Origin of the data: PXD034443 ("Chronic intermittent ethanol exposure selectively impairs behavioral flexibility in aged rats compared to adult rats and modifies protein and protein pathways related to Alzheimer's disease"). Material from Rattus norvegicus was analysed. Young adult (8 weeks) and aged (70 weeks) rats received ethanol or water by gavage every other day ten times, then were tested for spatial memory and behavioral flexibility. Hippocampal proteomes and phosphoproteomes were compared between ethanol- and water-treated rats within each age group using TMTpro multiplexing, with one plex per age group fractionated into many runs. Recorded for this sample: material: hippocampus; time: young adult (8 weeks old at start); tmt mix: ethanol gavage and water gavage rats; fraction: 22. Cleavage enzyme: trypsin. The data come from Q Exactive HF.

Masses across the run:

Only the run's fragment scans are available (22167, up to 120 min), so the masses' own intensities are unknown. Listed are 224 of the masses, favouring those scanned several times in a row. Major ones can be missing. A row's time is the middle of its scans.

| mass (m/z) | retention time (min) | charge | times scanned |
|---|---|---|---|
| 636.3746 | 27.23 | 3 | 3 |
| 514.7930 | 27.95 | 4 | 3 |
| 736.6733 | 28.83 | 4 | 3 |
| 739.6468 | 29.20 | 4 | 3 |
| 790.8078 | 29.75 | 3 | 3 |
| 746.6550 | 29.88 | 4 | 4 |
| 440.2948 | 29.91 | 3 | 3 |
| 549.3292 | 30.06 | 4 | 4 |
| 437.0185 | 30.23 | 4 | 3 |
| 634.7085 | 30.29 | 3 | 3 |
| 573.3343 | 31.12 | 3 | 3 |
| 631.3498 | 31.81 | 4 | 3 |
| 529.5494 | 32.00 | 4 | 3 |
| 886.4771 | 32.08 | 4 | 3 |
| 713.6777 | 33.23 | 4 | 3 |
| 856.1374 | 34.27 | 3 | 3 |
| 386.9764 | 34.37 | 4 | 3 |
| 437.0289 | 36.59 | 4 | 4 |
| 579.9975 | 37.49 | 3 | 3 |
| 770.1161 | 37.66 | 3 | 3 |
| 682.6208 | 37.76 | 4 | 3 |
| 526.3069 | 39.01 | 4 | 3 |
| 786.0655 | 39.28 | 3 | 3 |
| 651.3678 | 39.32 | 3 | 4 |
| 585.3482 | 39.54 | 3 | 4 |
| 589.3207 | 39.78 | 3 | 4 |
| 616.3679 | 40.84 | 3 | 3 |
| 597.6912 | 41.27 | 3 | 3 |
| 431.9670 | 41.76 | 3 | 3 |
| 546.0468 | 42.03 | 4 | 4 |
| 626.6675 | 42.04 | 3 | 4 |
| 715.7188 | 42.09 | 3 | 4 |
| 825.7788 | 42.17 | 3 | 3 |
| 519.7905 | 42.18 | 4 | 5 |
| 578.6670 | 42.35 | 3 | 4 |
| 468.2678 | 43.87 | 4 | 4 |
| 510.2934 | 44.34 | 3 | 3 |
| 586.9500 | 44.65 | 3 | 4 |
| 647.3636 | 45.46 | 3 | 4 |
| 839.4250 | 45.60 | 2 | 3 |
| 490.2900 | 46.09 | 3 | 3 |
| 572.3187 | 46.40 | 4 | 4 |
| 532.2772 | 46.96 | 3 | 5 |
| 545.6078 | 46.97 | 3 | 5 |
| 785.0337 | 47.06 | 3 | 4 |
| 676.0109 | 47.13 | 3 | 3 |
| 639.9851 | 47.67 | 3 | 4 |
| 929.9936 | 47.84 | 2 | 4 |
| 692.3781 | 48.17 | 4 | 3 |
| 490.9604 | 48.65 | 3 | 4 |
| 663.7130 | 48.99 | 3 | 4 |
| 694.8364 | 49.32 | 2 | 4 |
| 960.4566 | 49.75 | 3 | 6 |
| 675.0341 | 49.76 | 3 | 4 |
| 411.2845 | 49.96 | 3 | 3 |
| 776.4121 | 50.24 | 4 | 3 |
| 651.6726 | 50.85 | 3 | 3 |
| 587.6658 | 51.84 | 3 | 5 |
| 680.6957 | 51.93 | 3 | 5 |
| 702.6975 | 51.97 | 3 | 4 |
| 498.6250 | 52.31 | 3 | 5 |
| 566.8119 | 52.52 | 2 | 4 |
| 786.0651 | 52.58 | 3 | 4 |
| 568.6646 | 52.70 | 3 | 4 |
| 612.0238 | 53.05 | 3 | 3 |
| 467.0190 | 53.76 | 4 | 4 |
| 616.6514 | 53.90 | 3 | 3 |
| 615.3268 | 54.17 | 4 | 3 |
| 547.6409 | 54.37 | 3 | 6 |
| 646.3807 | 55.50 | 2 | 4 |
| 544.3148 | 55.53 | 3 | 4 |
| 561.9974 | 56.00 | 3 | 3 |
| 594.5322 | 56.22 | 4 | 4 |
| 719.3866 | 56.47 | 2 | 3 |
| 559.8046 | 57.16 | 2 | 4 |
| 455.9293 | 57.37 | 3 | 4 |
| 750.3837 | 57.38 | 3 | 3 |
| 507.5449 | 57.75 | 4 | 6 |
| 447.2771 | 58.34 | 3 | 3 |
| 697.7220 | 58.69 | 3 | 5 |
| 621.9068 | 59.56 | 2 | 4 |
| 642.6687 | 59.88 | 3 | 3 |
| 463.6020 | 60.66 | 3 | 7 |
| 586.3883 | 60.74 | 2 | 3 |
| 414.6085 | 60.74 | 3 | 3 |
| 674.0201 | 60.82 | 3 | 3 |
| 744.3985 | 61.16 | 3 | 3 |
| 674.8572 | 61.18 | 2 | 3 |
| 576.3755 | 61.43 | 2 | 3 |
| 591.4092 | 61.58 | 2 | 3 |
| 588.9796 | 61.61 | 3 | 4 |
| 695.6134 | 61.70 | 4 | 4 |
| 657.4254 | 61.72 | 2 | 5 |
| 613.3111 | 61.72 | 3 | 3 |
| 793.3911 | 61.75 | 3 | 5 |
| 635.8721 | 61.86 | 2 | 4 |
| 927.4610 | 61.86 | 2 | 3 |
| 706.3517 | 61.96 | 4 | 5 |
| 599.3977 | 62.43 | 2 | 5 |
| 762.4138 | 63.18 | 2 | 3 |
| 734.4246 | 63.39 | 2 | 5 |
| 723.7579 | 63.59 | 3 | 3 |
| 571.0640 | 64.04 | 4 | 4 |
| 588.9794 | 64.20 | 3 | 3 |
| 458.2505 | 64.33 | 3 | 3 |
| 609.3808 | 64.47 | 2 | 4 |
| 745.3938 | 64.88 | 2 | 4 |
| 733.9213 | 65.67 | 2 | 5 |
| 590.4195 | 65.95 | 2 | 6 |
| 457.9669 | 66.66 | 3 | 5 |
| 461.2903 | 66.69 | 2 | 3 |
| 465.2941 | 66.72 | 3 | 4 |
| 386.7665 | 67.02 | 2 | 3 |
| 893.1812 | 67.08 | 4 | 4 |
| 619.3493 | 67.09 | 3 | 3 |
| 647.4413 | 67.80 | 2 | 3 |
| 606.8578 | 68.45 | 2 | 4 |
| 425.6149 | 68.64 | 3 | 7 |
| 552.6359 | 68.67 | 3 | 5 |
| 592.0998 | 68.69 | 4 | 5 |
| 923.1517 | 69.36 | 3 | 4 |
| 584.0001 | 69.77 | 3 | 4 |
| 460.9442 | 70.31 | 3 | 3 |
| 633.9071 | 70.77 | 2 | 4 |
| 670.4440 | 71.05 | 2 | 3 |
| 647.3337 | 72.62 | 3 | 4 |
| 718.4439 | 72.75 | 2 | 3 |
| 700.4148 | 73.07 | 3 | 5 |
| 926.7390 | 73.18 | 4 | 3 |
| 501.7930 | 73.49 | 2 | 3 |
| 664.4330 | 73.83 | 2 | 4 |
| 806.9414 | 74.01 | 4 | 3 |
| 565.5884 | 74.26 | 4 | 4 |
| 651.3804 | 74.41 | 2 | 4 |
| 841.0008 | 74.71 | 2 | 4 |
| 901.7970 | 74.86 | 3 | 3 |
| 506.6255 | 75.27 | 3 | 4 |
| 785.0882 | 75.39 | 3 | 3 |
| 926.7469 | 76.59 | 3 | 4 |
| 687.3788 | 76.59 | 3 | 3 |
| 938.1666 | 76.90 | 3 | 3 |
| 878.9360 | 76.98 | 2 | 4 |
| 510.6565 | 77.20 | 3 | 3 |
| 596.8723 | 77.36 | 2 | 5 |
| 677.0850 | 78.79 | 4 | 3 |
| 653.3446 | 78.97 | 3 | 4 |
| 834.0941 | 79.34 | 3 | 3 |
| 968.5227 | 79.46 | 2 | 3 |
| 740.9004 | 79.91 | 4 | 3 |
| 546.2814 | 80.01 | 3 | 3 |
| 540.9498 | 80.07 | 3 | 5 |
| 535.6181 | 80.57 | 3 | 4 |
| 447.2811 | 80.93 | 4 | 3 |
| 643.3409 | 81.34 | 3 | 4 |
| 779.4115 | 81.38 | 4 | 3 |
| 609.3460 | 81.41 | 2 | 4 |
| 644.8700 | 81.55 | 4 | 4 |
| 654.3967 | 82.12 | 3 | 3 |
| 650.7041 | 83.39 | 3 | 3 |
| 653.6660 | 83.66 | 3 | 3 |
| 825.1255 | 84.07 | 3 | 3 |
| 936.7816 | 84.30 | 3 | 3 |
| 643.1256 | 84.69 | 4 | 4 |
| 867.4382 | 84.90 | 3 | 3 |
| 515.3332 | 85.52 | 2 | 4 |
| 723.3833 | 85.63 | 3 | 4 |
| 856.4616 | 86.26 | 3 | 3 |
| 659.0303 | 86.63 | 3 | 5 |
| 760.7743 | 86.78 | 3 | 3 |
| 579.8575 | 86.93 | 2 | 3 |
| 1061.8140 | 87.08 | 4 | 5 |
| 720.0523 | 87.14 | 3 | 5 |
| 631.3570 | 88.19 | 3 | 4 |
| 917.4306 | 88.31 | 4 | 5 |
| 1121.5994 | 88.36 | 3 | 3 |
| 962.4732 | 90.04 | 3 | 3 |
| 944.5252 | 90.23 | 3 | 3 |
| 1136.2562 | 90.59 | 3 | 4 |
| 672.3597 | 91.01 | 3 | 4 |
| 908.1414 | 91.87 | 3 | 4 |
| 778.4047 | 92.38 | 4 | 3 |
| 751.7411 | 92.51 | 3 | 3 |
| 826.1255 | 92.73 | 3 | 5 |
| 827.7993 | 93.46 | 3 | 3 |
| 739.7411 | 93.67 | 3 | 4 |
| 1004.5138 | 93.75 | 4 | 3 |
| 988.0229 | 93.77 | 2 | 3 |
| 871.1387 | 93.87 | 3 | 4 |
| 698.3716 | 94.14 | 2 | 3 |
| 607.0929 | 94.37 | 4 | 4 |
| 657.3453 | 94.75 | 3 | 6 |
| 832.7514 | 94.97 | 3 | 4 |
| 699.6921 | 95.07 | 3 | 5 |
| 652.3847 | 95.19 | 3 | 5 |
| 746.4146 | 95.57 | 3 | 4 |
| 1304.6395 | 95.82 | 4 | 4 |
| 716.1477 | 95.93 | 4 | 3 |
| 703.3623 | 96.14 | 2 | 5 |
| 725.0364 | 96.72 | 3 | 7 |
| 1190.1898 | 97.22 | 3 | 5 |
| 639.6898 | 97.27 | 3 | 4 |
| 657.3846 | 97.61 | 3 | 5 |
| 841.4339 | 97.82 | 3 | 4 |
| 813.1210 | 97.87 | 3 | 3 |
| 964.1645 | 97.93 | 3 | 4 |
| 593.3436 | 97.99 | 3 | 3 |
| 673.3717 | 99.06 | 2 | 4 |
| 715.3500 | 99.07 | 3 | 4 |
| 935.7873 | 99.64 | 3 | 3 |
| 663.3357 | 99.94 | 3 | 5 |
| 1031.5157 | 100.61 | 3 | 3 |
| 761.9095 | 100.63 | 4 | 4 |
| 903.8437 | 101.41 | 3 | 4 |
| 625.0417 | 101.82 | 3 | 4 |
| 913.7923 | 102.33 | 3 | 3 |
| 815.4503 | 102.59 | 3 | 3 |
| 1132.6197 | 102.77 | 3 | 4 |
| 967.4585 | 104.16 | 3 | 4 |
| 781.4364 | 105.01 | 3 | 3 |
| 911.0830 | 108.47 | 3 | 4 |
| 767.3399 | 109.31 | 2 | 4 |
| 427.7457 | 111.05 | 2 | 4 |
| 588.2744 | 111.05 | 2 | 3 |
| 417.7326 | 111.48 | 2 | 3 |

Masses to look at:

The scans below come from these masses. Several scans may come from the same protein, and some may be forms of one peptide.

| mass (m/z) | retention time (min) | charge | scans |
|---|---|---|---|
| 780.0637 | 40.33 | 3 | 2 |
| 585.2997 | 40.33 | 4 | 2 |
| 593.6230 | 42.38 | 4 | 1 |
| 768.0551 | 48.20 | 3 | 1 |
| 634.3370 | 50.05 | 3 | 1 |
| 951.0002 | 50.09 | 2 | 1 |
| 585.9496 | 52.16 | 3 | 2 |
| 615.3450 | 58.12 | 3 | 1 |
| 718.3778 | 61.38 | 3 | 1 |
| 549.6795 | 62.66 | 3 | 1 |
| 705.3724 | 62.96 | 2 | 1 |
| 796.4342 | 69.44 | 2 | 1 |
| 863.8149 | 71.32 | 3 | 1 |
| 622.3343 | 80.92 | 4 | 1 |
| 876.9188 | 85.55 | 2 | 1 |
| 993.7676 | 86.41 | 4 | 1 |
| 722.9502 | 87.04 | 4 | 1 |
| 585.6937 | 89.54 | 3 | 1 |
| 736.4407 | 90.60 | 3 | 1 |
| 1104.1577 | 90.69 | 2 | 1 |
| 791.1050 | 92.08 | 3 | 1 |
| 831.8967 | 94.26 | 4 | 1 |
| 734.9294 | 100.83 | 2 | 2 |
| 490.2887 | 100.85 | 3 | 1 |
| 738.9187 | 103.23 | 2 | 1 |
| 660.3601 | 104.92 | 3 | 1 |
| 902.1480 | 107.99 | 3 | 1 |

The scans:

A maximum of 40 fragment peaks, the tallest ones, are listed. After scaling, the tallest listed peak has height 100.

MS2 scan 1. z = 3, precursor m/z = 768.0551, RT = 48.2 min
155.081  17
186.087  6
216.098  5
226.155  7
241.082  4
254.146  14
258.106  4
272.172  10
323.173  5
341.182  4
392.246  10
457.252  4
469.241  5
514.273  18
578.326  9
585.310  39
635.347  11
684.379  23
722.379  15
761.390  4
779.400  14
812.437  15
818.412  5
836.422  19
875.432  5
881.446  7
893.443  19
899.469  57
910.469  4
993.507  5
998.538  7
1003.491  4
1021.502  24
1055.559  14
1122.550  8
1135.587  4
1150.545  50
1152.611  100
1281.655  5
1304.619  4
Interpretation: (tmtpro)-SWGSGGGQEPGVSQVAGGQPR 0.99
From: RELT-like protein 2 (Rell2, Q5FVJ4)
Annotated peaks: {"155.081": "internal PG", "186.087": "internal GQ", "216.098": "internal SQ", "258.106": "internal QE", "272.172": "y2", "341.182": "internal PGVS", "392.246": "b1", "457.252": "y4", "469.241": "internal PGVSQ", "514.273": "y5", "578.326": "b2", "585.310": "y6", "635.347": "b3", "684.379": "y7", "722.379": "b4", "761.390": "b5-H2O", "779.400": "b5", "812.437": "y8", "818.412": "b6-H2O", "836.422": "b6", "875.432": "b7-H2O", "893.443": "b7", "899.469": "y9", "993.507": "a8", "998.538": "y10", "1003.491": "b8-H2O", "1021.502": "b8", "1055.559": "y11", "1122.550": "a9", "1135.587": "y12-NH3", "1150.545": "b9", "1152.611": "y12", "1281.655": "y13", "1304.619": "b11"}

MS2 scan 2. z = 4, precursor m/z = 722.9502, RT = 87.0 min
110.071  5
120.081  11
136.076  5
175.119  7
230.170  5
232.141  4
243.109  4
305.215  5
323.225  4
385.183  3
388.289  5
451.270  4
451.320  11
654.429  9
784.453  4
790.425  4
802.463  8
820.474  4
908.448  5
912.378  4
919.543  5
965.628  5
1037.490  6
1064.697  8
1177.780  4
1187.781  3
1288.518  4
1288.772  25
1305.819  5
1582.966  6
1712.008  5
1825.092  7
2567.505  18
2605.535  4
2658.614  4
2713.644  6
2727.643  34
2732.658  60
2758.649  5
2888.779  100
Interpretation: (tmtpro)-DK(tmtpro)LVLEFTFTK(tmtpro)PVLAVR 0.90
From: WD repeat domain phosphoinositide-interacting protein 4 (Wdr45, Q5U2Y0)
Annotated peaks: {"120.081": "immonium F", "175.119": "y1", "305.215": "cleaved tag", "654.429": "y6", "965.628": "b3", "1064.697": "b4", "1177.780": "b5", "1187.781": "y8", "1582.966": "y11", "1712.008": "y12", "1825.092": "y13", "2888.779": "precursor"}

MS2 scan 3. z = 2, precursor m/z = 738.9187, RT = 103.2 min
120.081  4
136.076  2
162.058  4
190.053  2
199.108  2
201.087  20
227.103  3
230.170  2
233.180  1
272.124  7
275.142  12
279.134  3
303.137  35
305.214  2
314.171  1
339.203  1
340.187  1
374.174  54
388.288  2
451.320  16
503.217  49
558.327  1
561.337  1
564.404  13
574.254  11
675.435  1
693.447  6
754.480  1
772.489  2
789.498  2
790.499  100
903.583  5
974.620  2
Interpretation: no peptide assigned

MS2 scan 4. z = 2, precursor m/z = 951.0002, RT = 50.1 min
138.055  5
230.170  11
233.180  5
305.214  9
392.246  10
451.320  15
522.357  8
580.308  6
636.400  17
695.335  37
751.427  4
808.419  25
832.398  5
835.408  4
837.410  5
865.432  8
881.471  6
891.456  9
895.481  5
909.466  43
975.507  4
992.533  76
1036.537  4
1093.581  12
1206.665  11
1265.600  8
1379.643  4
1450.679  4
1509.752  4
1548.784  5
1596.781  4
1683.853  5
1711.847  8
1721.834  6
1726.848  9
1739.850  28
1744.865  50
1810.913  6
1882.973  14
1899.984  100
Interpretation: (tmtpro)-SGMDLTPGSDNAK(tmtpro) 0.99
From: RCG46046 (Astn1, A6ID38)
Annotated peaks: {"305.214": "cleaved tag", "392.246": "b1", "451.320": "y1", "522.357": "y2", "580.308": "b3", "636.400": "y3", "695.335": "b4", "751.427": "y4", "808.419": "b5", "881.471": "a6", "891.456": "b6-H2O", "895.481": "y6", "909.466": "b6", "975.507": "y7-NH3", "992.533": "y7", "1093.581": "y8", "1206.665": "y9", "1265.600": "b10", "1379.643": "b11", "1450.679": "b12", "1509.752": "y12"}

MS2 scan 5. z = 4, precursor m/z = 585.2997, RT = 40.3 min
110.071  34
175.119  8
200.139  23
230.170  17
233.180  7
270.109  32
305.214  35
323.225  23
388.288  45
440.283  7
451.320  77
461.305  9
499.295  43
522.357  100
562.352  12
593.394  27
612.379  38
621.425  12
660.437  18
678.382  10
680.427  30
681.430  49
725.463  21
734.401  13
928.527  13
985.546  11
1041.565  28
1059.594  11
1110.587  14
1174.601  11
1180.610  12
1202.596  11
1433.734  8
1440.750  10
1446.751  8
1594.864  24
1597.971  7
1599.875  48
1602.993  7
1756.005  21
Interpretation: (tmtpro)-GHIISDGGC(cam)SC(cam)PGDVAK(tmtpro) 0.90
From: GMP reductase (Gmpr2, A0A0G2JX25)
Annotated peaks: {"110.071": "immonium H", "270.109": "internal PGD", "305.214": "cleaved tag", "451.320": "y1", "499.295": "b2", "522.357": "y2", "612.379": "b3", "621.425": "y3", "725.463": "b4", "1041.565": "b8"}

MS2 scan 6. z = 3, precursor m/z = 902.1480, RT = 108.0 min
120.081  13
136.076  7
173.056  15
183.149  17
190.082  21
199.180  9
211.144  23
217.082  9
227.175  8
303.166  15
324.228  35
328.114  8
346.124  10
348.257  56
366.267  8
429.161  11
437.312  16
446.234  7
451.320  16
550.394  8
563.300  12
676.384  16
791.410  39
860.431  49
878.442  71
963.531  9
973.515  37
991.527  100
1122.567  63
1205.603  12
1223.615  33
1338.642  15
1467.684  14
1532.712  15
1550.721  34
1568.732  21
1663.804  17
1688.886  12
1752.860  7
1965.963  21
Interpretation: (tmtpro)-EELDSLMTDETIANVPILILGN 0.99
From: Small COPII coat GTPase SAR1B (Sar1b, Q5HZY2)
Annotated peaks: {"173.056": "y2-NH3", "183.149": "internal PI-CO", "190.082": "y2", "199.180": "internal IL-CO", "211.144": "internal PI", "217.082": "internal TD", "227.175": "internal IL", "303.166": "y3", "324.228": "internal PIL", "328.114": "internal TDE-H2O", "346.124": "internal TDE", "437.312": "internal PILI", "550.394": "internal PILIL", "563.300": "b2", "676.384": "b3", "791.410": "b4", "860.431": "b5-H2O", "878.442": "b5", "963.531": "a6", "973.515": "b6-H2O", "991.527": "b6", "1122.567": "b7", "1205.603": "b8-H2O", "1223.615": "b8", "1338.642": "b9", "1467.684": "b10", "1550.721": "b11-H2O", "1568.732": "b11", "1663.804": "b12-H2O", "1752.860": "b13", "1965.963": "b15"}

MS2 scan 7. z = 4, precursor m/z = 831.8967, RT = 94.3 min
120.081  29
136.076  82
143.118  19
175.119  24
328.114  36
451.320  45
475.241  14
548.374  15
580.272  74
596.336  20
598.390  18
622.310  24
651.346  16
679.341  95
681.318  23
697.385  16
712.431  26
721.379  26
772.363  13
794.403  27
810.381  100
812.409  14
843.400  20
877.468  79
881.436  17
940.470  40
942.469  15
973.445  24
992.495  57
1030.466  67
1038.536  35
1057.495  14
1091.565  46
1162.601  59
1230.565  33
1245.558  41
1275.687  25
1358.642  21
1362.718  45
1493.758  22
Interpretation: (tmtpro)-C(cam)DVMYGIEDTQNTMSLAVDGVVFHYR 0.99
From: Versican core protein (Vcan, D4A8Y6)
Annotated peaks: {"120.081": "immonium F", "136.076": "immonium Y", "175.119": "y1", "475.241": "y3", "580.272": "b2", "622.310": "y4", "651.346": "a3", "679.341": "b3", "721.379": "y5", "810.381": "b4", "877.468": "y7", "973.445": "b5", "992.495": "y8", "1030.466": "b6", "1091.565": "y9", "1162.601": "y10", "1275.687": "y11", "1362.718": "y12", "1493.758": "y13"}
Probably mixed in: (tmtpro)-AGYTDQVVIGMDVAASEFYR (3+), giving b3 596.336, b4 697.385, y6 772.363, b5 812.409, y7 843.400, b6 940.470, y8 942.469, y9 1057.495, y11 1245.558, y12 1358.642

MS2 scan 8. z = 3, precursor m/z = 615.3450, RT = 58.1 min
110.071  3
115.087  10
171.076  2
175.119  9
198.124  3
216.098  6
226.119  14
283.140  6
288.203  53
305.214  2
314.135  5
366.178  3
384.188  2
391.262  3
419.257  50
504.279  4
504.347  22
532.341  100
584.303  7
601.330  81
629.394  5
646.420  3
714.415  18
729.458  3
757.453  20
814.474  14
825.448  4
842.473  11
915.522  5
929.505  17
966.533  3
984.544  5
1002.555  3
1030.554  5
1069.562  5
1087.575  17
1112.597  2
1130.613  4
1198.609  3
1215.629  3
Interpretation: (tmtpro)-NIPQGTSQIPTDLR 0.99
From: Guanylate cyclase soluble subunit alpha-2 (Gucy1a2, Q9WVI4)
Annotated peaks: {"175.119": "y1", "198.124": "internal PQ-CO", "216.098": "internal SQ", "226.119": "internal PQ", "283.140": "internal PQG", "288.203": "y2", "305.214": "cleaved tag", "314.135": "internal PTD", "384.188": "internal PQGT", "391.262": "a1", "419.257": "b1", "504.279": "y4", "504.347": "a2", "532.341": "b2", "584.303": "y5-NH3", "601.330": "y5", "629.394": "b3", "714.415": "y6", "729.458": "a4", "757.453": "b4", "814.474": "b5", "825.448": "y7-NH3", "842.473": "y7", "915.522": "b6", "929.505": "y8", "984.544": "b7-H2O", "1002.555": "b7", "1030.554": "y9", "1069.562": "y10-H2O", "1087.575": "y10", "1112.597": "b8-H2O", "1130.613": "b8", "1198.609": "y11-NH3", "1215.629": "y11"}

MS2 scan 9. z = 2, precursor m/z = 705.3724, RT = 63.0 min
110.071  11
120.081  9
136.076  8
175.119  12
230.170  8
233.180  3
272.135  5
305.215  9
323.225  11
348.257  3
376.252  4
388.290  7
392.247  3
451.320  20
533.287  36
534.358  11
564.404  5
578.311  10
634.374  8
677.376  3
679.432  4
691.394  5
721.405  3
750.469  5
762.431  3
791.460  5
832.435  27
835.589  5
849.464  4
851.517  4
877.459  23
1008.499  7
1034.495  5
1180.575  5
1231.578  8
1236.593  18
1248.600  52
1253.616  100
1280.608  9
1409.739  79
Interpretation: (tmtpro)-ASDLADMINR 0.99
From: DNA ligase (Lig3, A6HHE1)
Annotated peaks: {"175.119": "y1", "272.135": "y2-NH3", "305.215": "cleaved tag", "348.257": "a1", "376.252": "b1", "533.287": "y4", "578.311": "b3", "691.394": "b4", "762.431": "b5", "832.435": "y7", "849.464": "a6", "877.459": "b6", "1008.499": "b7", "1034.495": "y9", "1409.739": "precursor"}

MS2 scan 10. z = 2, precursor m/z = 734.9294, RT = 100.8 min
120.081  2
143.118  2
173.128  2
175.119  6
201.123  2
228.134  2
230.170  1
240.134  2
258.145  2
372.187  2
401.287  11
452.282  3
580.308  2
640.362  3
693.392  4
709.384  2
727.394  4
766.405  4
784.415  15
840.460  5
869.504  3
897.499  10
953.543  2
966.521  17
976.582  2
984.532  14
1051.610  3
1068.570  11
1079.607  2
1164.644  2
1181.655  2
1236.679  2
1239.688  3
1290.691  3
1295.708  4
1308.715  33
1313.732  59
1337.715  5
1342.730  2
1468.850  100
Interpretation: (tmtpro)-GMSIFLDILR 0.90
From: N-terminal EF-hand calcium-binding protein 1 (Necab1, Q9ESB5)
Annotated peaks: {"120.081": "immonium F", "175.119": "y1", "401.287": "y3", "580.308": "b3", "693.392": "b4", "840.460": "b5", "953.543": "b6", "976.582": "y8", "1068.570": "b7", "1181.655": "b8", "1468.850": "precursor"}

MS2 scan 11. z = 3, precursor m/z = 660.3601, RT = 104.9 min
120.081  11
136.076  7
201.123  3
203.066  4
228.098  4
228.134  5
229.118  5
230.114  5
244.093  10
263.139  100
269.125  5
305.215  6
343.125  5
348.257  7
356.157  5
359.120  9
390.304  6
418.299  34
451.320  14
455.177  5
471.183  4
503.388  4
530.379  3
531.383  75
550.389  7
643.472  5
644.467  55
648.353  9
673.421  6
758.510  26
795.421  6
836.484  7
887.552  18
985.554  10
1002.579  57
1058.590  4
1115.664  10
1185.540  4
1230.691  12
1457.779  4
Interpretation: (tmtpro)-LIINEDLDSGTQIPF 0.99
From: ARB2 cotranscriptional regulator A (Arb2a, A0A1W2Q630)
Annotated peaks: {"120.081": "immonium F", "201.123": "internal DL-CO", "203.066": "internal DS", "228.134": "internal IN", "229.118": "internal DL", "230.114": "internal TQ", "244.093": "internal NE", "263.139": "y2", "305.215": "cleaved tag", "359.120": "internal NED", "390.304": "a1", "418.299": "b1", "503.388": "a2", "531.383": "b2", "644.467": "b3", "758.510": "b4", "887.552": "b5", "985.554": "b6-NH3", "1002.579": "b6", "1115.664": "b7", "1230.691": "b8", "1457.779": "b11-H2O"}

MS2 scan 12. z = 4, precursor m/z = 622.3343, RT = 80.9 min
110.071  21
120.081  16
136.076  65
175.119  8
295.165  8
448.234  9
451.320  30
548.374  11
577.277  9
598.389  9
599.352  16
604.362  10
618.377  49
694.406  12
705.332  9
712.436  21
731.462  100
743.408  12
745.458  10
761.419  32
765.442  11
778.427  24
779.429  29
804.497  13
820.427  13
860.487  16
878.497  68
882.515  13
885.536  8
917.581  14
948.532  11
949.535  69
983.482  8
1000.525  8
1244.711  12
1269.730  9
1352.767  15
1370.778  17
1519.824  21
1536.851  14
Interpretation: (tmtpro)-LMAALLHTNTPSINQELC(cam)R 0.90
From: Protein phosphatase 6, regulatory subunit 2 (Ppp6r2, A0A0G2JV49)
Annotated peaks: {"110.071": "immonium H", "175.119": "y1", "448.234": "y3", "577.277": "y4", "705.332": "y5", "804.497": "b5", "917.581": "b6", "1269.730": "b9", "1352.767": "b10-H2O", "1370.778": "b10", "1536.851": "b12-H2O"}

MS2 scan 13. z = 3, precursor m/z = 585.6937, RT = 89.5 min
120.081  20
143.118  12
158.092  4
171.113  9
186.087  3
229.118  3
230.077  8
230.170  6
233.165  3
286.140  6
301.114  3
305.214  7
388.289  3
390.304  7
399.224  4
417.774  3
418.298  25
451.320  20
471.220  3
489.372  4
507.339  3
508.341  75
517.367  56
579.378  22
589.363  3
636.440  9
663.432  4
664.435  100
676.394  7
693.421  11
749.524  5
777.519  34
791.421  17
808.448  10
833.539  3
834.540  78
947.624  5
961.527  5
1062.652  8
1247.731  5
Interpretation: (tmtpro)-LVFLGLDNAGK(tmtpro) 0.99
From: Small COPII coat GTPase SAR1B (Sar1b, Q5HZY2)
Annotated peaks: {"120.081": "immonium F", "143.118": "internal LG-CO", "158.092": "internal NA-CO", "171.113": "internal LG", "186.087": "internal NA", "229.118": "internal LD", "230.077": "internal DN", "286.140": "internal GLD", "301.114": "internal DNA", "305.214": "cleaved tag", "390.304": "a1", "399.224": "internal LGLD", "418.298": "b1", "451.320": "y1", "489.372": "a2", "508.341": "y2", "517.367": "b2", "579.378": "y3", "636.440": "a3", "664.435": "b3", "676.394": "y4-NH3", "693.421": "y4", "749.524": "a4", "777.519": "b4", "791.421": "y5-NH3", "808.448": "y5", "834.540": "b5", "947.624": "b6", "961.527": "y7-NH3", "1062.652": "b7", "1247.731": "b9"}

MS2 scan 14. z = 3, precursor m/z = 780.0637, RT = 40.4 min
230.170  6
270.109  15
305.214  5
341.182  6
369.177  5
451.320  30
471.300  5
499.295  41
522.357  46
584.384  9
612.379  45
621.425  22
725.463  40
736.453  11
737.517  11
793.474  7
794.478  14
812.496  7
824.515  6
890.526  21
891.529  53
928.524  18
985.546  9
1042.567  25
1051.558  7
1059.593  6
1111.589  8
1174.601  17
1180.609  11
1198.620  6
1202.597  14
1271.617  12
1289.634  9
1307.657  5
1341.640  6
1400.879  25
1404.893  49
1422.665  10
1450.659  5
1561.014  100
The same neutral mass as scan 5, in a different charge state and at about the same time. Shared peaks include that scan's b2, b3, b4, y1, y2 and y3.
Interpretation: (tmtpro)-GHIISDGGC(cam)SC(cam)PGDVAK(tmtpro) 0.99
From: GMP reductase (Gmpr2, A0A0G2JX25)
Annotated peaks: {"270.109": "internal PGD", "305.214": "cleaved tag", "369.177": "internal PGDV", "451.320": "y1", "471.300": "a2", "499.295": "b2", "522.357": "y2", "584.384": "a3", "612.379": "b3", "621.425": "y3", "725.463": "b4", "736.453": "y4", "793.474": "y5", "794.478": "b5-H2O", "812.496": "b5", "890.526": "y6"}

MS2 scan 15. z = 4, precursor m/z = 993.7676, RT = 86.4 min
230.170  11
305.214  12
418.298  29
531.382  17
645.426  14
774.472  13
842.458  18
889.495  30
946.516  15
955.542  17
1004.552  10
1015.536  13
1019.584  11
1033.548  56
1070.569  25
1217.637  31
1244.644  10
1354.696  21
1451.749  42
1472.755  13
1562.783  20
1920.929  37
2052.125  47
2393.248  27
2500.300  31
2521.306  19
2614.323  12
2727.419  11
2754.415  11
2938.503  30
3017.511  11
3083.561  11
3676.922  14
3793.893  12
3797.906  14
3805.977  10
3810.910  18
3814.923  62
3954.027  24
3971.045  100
Interpretation: (tmtpro)-ILNEDGSPNLDFK(tmtpro)PEDQPHFDIK(tmtpro)DEF 0.99
From: Neudesin (Nenf, Q6IUR5)
Annotated peaks: {"305.214": "cleaved tag", "418.298": "b1", "531.382": "b2", "645.426": "b3", "774.472": "b4", "842.458": "y4", "889.495": "b5", "946.516": "b6", "955.542": "y5", "1015.536": "b7-H2O", "1019.584": "internal PNLDFK(tmtpro)", "1033.548": "b7", "1070.569": "y6", "1217.637": "y7", "1244.644": "b9", "1354.696": "y8", "1451.749": "y9", "1472.755": "b11", "1562.783": "y10-NH3", "1920.929": "y13", "2052.125": "b13", "2393.248": "b16", "2500.300": "y15", "2521.306": "b17", "3017.511": "b21", "3083.561": "y21"}

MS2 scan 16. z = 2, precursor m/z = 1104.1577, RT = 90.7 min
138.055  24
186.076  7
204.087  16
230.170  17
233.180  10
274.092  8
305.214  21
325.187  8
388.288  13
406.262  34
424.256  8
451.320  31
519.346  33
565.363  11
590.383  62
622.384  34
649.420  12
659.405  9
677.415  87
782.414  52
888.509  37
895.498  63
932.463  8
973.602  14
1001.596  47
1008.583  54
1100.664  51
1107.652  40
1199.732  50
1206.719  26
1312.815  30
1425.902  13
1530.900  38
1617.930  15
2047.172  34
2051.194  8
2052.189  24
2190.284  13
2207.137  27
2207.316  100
Interpretation: (tmtpro)-TLASPNIVVILC(cam)GNK(tmtpro) 0.99
From: Ras-related protein Rab-4B (Rab4b, P51146)
Annotated peaks: {"305.214": "cleaved tag", "325.187": "internal PNI", "406.262": "b1", "424.256": "internal PNIV", "451.320": "y1", "519.346": "b2", "565.363": "y2", "590.383": "b3", "622.384": "y3", "649.420": "a4", "659.405": "b4-H2O", "677.415": "b4", "782.414": "y4", "888.509": "b6", "895.498": "y5", "973.602": "a7", "1001.596": "b7", "1008.583": "y6", "1100.664": "b8", "1107.652": "y7", "1199.732": "b9", "1206.719": "y8", "1312.815": "b10", "1425.902": "b11", "1530.900": "y11", "1617.930": "y12", "2207.316": "precursor"}

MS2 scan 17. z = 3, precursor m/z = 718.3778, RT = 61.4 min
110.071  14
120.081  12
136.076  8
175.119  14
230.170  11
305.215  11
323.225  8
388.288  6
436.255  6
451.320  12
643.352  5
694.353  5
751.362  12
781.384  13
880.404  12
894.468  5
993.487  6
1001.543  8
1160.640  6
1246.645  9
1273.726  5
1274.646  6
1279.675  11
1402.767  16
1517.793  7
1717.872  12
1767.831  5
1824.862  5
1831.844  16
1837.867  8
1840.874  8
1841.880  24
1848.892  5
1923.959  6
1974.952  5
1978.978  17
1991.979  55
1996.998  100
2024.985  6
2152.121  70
Interpretation: (tmtpro)-MAEDELFNK(tmtpro)YER 0.99
From: Nuclear pore complex protein Nup107 (Nup107, P52590)
Annotated peaks: {"120.081": "immonium F", "136.076": "immonium Y", "175.119": "y1", "305.215": "cleaved tag", "436.255": "b1", "751.362": "b4", "880.404": "b5", "993.487": "b6", "1160.640": "y6", "1273.726": "y7", "1402.767": "y8", "1517.793": "y9", "1717.872": "y11"}

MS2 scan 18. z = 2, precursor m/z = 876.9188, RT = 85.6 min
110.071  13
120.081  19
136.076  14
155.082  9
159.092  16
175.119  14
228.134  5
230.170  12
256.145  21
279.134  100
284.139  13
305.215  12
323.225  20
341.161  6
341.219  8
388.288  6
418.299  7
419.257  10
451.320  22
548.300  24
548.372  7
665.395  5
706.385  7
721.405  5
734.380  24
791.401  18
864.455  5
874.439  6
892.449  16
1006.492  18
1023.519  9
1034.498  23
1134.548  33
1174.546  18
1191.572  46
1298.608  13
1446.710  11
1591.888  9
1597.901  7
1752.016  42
Interpretation: (tmtpro)-NEWGTNQGPWPY 0.99
From: RCG46046 (Astn1, A6ID38)
Annotated peaks: {"136.076": "immonium Y", "155.082": "internal GP", "159.092": "immonium W", "256.145": "internal PW-CO", "279.134": "y2", "284.139": "internal PW", "305.215": "cleaved tag", "341.161": "internal GPW", "419.257": "b1", "548.300": "b2", "706.385": "a3", "734.380": "b3", "791.401": "b4", "864.455": "a5", "874.439": "b5-H2O", "892.449": "b5", "1006.492": "b6", "1134.548": "b7", "1174.546": "b8-NH3", "1191.572": "b8"}

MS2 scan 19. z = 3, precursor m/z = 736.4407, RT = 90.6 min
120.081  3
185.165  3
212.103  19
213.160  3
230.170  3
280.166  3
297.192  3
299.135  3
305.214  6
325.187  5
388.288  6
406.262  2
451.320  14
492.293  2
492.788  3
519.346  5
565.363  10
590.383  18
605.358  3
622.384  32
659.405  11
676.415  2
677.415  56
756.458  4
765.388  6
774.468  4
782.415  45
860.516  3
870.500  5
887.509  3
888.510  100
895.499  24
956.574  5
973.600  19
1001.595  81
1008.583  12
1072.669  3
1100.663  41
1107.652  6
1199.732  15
Same neutral mass as scan 16, in a different charge state and at about the same time. Shared peaks include scan 16's b9, y1, y2, y3, y4, y5, y6 and y7.
Interpretation: (tmtpro)-TLASPNIVVILC(cam)GNK(tmtpro) 0.99
From: Ras-related protein Rab-4B (Rab4b, P51146)
Annotated peaks: {"185.165": "internal IV-CO", "212.103": "internal PN", "213.160": "internal IV", "299.135": "internal SPN", "305.214": "cleaved tag", "325.187": "internal PNI", "406.262": "b1", "451.320": "y1", "519.346": "b2", "565.363": "y2", "590.383": "b3", "605.358": "y3-NH3", "622.384": "y3", "659.405": "b4-H2O", "677.415": "b4", "756.458": "b5-H2O", "765.388": "y4-NH3", "774.468": "b5", "782.415": "y4", "860.516": "a6", "870.500": "b6-H2O", "888.510": "b6", "895.499": "y5", "973.600": "a7", "1001.595": "b7", "1008.583": "y6", "1072.669": "a8", "1100.663": "b8", "1107.652": "y7", "1199.732": "b9"}

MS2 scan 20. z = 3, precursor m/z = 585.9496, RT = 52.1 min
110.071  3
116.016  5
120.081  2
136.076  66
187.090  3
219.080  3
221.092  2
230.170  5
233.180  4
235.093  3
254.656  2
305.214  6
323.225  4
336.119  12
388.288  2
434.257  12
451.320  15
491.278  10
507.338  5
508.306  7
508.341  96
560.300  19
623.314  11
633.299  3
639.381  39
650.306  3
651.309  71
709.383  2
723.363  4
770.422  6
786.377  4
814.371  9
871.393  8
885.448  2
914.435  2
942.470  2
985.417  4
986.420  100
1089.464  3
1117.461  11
Interpretation: (tmtpro)-EGC(cam)YGDMMGK(tmtpro) 0.99
From: Versican core protein (Vcan, D4A8Y6)
Annotated peaks: {"136.076": "immonium Y", "221.092": "internal YG", "305.214": "cleaved tag", "336.119": "internal YGD", "434.257": "b1", "451.320": "y1", "491.278": "b2", "508.341": "y2", "623.314": "a3", "633.299": "b3-H2O", "639.381": "y3", "651.309": "b3", "770.422": "y4", "786.377": "a4", "814.371": "b4", "871.393": "b5", "885.448": "y5", "942.470": "y6", "986.420": "b6", "1089.464": "a7", "1117.461": "b7"}

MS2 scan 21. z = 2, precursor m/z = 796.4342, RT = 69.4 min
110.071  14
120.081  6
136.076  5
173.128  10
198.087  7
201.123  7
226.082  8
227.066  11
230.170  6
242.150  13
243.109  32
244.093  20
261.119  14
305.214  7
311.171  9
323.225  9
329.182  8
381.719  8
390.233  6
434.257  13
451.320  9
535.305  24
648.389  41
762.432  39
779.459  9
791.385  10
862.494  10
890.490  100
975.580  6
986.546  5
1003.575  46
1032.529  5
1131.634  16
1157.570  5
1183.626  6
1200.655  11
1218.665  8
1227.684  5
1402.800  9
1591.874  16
Interpretation: (tmtpro)-ETLNQLQSLQN 0.99
From: N-terminal EF-hand calcium-binding protein 1 (Necab1, Q9ESB5)
Annotated peaks: {"173.128": "internal SL-CO", "201.123": "internal SL", "242.150": "internal QL", "243.109": "y2-H2O", "244.093": "y2-NH3", "261.119": "y2", "305.214": "cleaved tag", "311.171": "internal TLN-H2O", "329.182": "internal TLN", "434.257": "b1", "535.305": "b2", "648.389": "b3", "762.432": "b4", "862.494": "a5", "890.490": "b5", "975.580": "a6", "986.546": "b6-NH3", "1003.575": "b6", "1131.634": "b7", "1200.655": "b8-H2O", "1218.665": "b8"}

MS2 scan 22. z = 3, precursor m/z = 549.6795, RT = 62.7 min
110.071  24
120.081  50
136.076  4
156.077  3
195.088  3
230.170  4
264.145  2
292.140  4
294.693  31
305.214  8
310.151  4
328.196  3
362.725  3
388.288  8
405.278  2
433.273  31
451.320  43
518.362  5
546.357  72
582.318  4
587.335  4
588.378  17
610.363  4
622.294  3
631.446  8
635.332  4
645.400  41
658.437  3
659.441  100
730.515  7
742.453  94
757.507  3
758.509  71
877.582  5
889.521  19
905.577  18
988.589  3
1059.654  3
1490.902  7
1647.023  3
Interpretation: (tmtpro)-QLLVFPGHK(tmtpro) 0.99
From: WD repeat domain phosphoinositide-interacting protein 4 (Wdr45, Q5U2Y0)
Annotated peaks: {"110.071": "immonium H", "120.081": "immonium F", "195.088": "internal GH", "292.140": "internal PGH", "294.693": "y2 2+", "305.214": "cleaved tag", "405.278": "a1", "433.273": "b1", "451.320": "y1", "518.362": "a2", "546.357": "b2", "588.378": "y2", "631.446": "a3", "645.400": "y3", "659.441": "b3", "730.515": "a4", "742.453": "y4", "758.509": "b4", "877.582": "a5", "889.521": "y5", "905.577": "b5", "988.589": "y6", "1059.654": "b7", "1647.023": "precursor"}

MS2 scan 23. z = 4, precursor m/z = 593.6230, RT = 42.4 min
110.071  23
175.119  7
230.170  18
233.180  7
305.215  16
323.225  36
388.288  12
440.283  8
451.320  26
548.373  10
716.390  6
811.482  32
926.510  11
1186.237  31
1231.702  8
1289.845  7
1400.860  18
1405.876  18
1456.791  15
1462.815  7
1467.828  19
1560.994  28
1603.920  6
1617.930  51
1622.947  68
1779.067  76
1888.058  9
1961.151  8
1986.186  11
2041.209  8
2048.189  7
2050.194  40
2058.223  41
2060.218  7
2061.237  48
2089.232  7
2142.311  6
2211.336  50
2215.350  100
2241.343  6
Interpretation: (tmtpro)-K(tmtpro)YLK(tmtpro)N(deam)SSSVK(tmtpro) 0.55
From: Versican core protein (Vcan, D4A8Y6), if the peptide is right
Annotated peaks: {"305.215": "cleaved tag", "451.320": "y1", "811.482": "y5", "926.510": "y6", "1186.237": "precursor 2+", "1560.994": "b5", "1617.930": "y9-NH3"}

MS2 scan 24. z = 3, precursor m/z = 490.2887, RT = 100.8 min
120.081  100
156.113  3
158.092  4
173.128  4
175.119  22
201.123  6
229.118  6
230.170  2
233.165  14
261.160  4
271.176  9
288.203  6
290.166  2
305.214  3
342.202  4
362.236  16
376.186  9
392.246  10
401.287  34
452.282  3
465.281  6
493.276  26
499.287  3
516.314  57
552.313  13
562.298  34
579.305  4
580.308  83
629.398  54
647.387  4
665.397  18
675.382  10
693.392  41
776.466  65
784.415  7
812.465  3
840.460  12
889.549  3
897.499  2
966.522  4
The same neutral mass as scan 10, in a different charge state and at about the same time. Recurring here: that scan's b3, b4, b5, y1 and y3.
Interpretation: (tmtpro)-GMSIFLDILR 0.99
From: N-terminal EF-hand calcium-binding protein 1 (Necab1, Q9ESB5)
Annotated peaks: {"120.081": "immonium F", "158.092": "y1-NH3", "173.128": "internal SI-CO", "175.119": "y1", "201.123": "internal SI", "229.118": "internal LD", "233.165": "internal IF-CO", "261.160": "internal IF", "271.176": "y2-NH3", "288.203": "y2", "305.214": "cleaved tag", "342.202": "internal LDI", "362.236": "b1", "376.186": "internal FLD", "401.287": "y3", "465.281": "a2", "493.276": "b2", "499.287": "y4-NH3", "516.314": "y4", "552.313": "a3", "562.298": "b3-H2O", "580.308": "b3", "629.398": "y5", "665.397": "a4", "675.382": "b4-H2O", "693.392": "b4", "776.466": "y6", "812.465": "a5", "840.460": "b5", "889.549": "y7"}

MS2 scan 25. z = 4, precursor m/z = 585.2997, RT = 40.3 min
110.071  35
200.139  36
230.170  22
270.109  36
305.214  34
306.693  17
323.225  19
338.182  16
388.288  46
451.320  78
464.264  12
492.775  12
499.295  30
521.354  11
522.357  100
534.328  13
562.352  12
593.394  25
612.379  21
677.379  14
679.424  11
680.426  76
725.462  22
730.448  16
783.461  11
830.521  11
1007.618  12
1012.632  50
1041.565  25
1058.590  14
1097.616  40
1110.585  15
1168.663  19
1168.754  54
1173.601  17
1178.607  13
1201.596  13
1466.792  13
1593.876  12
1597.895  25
Same precursor as scan 5 and at about the same time. Shared peaks include scan 5's b2, b3, b4, b8, y1 and y2.
Interpretation: (tmtpro)-GHIISDGGC(cam)SC(cam)PGDVAK(tmtpro) 0.99
From: GMP reductase (Gmpr2, A0A0G2JX25)
Annotated peaks: {"110.071": "immonium H", "270.109": "internal PGD", "305.214": "cleaved tag", "306.693": "b3 2+", "451.320": "y1", "464.264": "b6 2+", "492.775": "b7 2+", "499.295": "b2", "522.357": "y2", "612.379": "b3", "725.462": "b4", "1041.565": "b8", "1173.601": "a9", "1201.596": "b9"}

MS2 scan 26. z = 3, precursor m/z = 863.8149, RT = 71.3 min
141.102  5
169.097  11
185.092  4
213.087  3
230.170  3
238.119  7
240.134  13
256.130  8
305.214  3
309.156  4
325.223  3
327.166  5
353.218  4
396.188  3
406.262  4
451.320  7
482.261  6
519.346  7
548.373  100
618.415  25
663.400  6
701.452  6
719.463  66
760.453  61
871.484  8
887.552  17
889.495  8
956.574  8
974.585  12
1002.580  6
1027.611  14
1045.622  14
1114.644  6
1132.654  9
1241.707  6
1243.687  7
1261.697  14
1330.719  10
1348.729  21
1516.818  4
Interpretation: (tmtpro)-TLVTPASASESPAALEPDPK(tmtpro) 0.99
From: Receptor expression-enhancing protein 6 (Reep6, Q5XI60)
Annotated peaks: {"141.102": "internal PA-CO", "169.097": "internal PA", "185.092": "internal SP", "213.087": "internal PD", "238.119": "internal PAS-H2O", "240.134": "internal PAA", "256.130": "internal PAS", "305.214": "cleaved tag", "327.166": "internal PASA", "353.218": "internal PAAL", "406.262": "b1", "451.320": "y1", "482.261": "internal PAALE", "519.346": "b2", "548.373": "y2", "618.415": "b3", "663.400": "y3", "701.452": "b4-H2O", "719.463": "b4", "760.453": "y4", "871.484": "y5-H2O", "887.552": "b6", "889.495": "y5", "956.574": "b7-H2O", "974.585": "b7", "1002.580": "y6", "1027.611": "b8-H2O", "1045.622": "b8", "1114.644": "b9-H2O", "1132.654": "b9", "1241.707": "y9", "1243.687": "b10-H2O", "1261.697": "b10", "1330.719": "b11-H2O", "1348.729": "b11", "1516.818": "b13"}

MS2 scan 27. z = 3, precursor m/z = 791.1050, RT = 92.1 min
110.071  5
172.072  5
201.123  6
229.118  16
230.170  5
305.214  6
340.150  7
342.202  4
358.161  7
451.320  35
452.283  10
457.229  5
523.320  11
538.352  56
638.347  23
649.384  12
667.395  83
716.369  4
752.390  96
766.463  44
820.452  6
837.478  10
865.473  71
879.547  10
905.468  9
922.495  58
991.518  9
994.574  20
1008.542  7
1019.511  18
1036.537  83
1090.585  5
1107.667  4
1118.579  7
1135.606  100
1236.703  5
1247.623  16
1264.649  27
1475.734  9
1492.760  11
Interpretation: (tmtpro)-FADNLGNVEIDLVESK(tmtpro) 0.99
From: Contactin associated protein 2 (Cntnap2, A0A8I6GH02)
Annotated peaks: {"172.072": "internal GN", "201.123": "internal VE-CO", "229.118": "internal VE", "305.214": "cleaved tag", "340.150": "internal EID-H2O", "342.202": "internal VEI", "358.161": "internal EID", "451.320": "y1", "452.283": "b1", "457.229": "internal VEID", "523.320": "b2", "538.352": "y2", "638.347": "b3", "649.384": "y3-H2O", "667.395": "y3", "752.390": "b4", "766.463": "y4", "837.478": "a5", "865.473": "b5", "879.547": "y5", "905.468": "b6-NH3", "922.495": "b6", "994.574": "y6", "1008.542": "a7", "1019.511": "b7-NH3", "1036.537": "b7", "1107.667": "y7", "1118.579": "b8-NH3", "1135.606": "b8", "1236.703": "y8", "1247.623": "b9-NH3", "1264.649": "b9", "1475.734": "b11-NH3", "1492.760": "b11"}

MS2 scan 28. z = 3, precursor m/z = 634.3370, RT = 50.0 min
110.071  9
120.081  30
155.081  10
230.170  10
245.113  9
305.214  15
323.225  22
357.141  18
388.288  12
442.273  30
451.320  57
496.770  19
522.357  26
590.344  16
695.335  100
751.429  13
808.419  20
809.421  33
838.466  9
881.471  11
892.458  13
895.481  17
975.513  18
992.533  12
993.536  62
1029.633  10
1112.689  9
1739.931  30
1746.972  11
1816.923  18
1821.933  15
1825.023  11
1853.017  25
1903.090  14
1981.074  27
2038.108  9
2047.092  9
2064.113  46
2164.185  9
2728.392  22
The same neutral mass as scan 4, in a different charge state and at about the same time. Recurring here: scan 4's b4, b5, y1, y2, y4, y6 and y7.
Interpretation: (tmtpro)-SGMDLTPGSDNAK(tmtpro) 0.99
From: RCG46046 (Astn1, A6ID38)
Annotated peaks: {"305.214": "cleaved tag", "357.141": "internal PGSD", "451.320": "y1", "496.770": "y7 2+", "522.357": "y2", "695.335": "b4", "751.429": "y4", "808.419": "b5", "838.466": "y5", "895.481": "y6", "975.513": "y7-NH3", "992.533": "y7"}

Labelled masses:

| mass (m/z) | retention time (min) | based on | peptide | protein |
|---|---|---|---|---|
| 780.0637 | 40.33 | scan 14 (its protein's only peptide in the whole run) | (tmtpro)-GHIISDGGC(cam)SC(cam)PGDVAK(tmtpro) | Gmpr2 (rests on one peptide) |
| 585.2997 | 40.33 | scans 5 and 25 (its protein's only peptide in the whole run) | (tmtpro)-GHIISDGGC(cam)SC(cam)PGDVAK(tmtpro) | Gmpr2 (rests on one peptide) |
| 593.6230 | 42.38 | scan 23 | (tmtpro)-K(tmtpro)YLK(tmtpro)N(deam)SSSVK(tmtpro) (uncertain) | Vcan, if the peptide is right |
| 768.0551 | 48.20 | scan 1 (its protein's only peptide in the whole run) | (tmtpro)-SWGSGGGQEPGVSQVAGGQPR | Rell2 (rests on one peptide) |
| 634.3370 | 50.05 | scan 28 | (tmtpro)-SGMDLTPGSDNAK(tmtpro) | Astn1 |
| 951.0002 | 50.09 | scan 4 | (tmtpro)-SGMDLTPGSDNAK(tmtpro) | Astn1 |
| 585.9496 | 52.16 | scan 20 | (tmtpro)-EGC(cam)YGDMMGK(tmtpro) | Vcan |
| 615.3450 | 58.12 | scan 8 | (tmtpro)-NIPQGTSQIPTDLR | Gucy1a2 |
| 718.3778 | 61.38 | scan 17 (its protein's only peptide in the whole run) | (tmtpro)-MAEDELFNK(tmtpro)YER | Nup107 (rests on one peptide) |
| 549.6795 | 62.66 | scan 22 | (tmtpro)-QLLVFPGHK(tmtpro) | Wdr45 |
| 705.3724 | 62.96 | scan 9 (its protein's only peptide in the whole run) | (tmtpro)-ASDLADMINR | Lig3 (rests on one peptide) |
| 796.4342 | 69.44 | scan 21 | (tmtpro)-ETLNQLQSLQN | Necab1 |
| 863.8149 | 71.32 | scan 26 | (tmtpro)-TLVTPASASESPAALEPDPK(tmtpro) | Reep6 |
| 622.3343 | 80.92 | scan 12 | (tmtpro)-LMAALLHTNTPSINQELC(cam)R | Ppp6r2 |
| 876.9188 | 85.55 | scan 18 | (tmtpro)-NEWGTNQGPWPY | Astn1 |
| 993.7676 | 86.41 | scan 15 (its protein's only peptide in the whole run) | (tmtpro)-ILNEDGSPNLDFK(tmtpro)PEDQPHFDIK(tmtpro)DEF | Nenf (rests on one peptide) |
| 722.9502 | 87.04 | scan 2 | (tmtpro)-DK(tmtpro)LVLEFTFTK(tmtpro)PVLAVR | Wdr45 |
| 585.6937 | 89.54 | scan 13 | (tmtpro)-LVFLGLDNAGK(tmtpro) | Sar1b |
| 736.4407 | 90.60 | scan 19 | (tmtpro)-TLASPNIVVILC(cam)GNK(tmtpro) | Rab4b |
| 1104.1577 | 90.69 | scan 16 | (tmtpro)-TLASPNIVVILC(cam)GNK(tmtpro) | Rab4b |
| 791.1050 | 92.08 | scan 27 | (tmtpro)-FADNLGNVEIDLVESK(tmtpro) | Cntnap2 |
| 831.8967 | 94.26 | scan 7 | (tmtpro)-C(cam)DVMYGIEDTQNTMSLAVDGVVFHYR | Vcan |
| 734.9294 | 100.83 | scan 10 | (tmtpro)-GMSIFLDILR | Necab1 |
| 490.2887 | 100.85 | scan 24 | (tmtpro)-GMSIFLDILR | Necab1 |
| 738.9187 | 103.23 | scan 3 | unassigned | - |
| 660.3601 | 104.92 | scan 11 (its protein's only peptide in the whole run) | (tmtpro)-LIINEDLDSGTQIPF | Arb2a (rests on one peptide) |
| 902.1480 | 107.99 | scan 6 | (tmtpro)-EELDSLMTDETIANVPILILGN | Sar1b |

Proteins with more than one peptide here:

- Scans 2 and 22: 2 peptides of WD repeat domain phosphoinositide-interacting protein 4 (Wdr45, Q5U2Y0). These scans cover residues 93-109 and 157-165 of its 309 residues.
- Scans 4, 18 and 28: 2 peptides of RCG46046 (Astn1, A6ID38). These scans cover residues 282-294 and 509-520 of its 1302 residues.
- Scans 6 and 13: 2 peptides of Small COPII coat GTPase SAR1B (Sar1b, Q5HZY2). These scans cover residues 28-38 and 113-134 of its 198 residues.
- Scans 7 and 20: 2 peptides of Versican core protein (Vcan, D4A8Y6). These scans cover residues 130-155 and 215-224 of its 3357 residues. Scan 23 may belong here too.
- Scans 10, 21 and 24: 2 peptides of N-terminal EF-hand calcium-binding protein 1 (Necab1, Q9ESB5). These scans cover residues 27-36 and 138-148 of its 352 residues.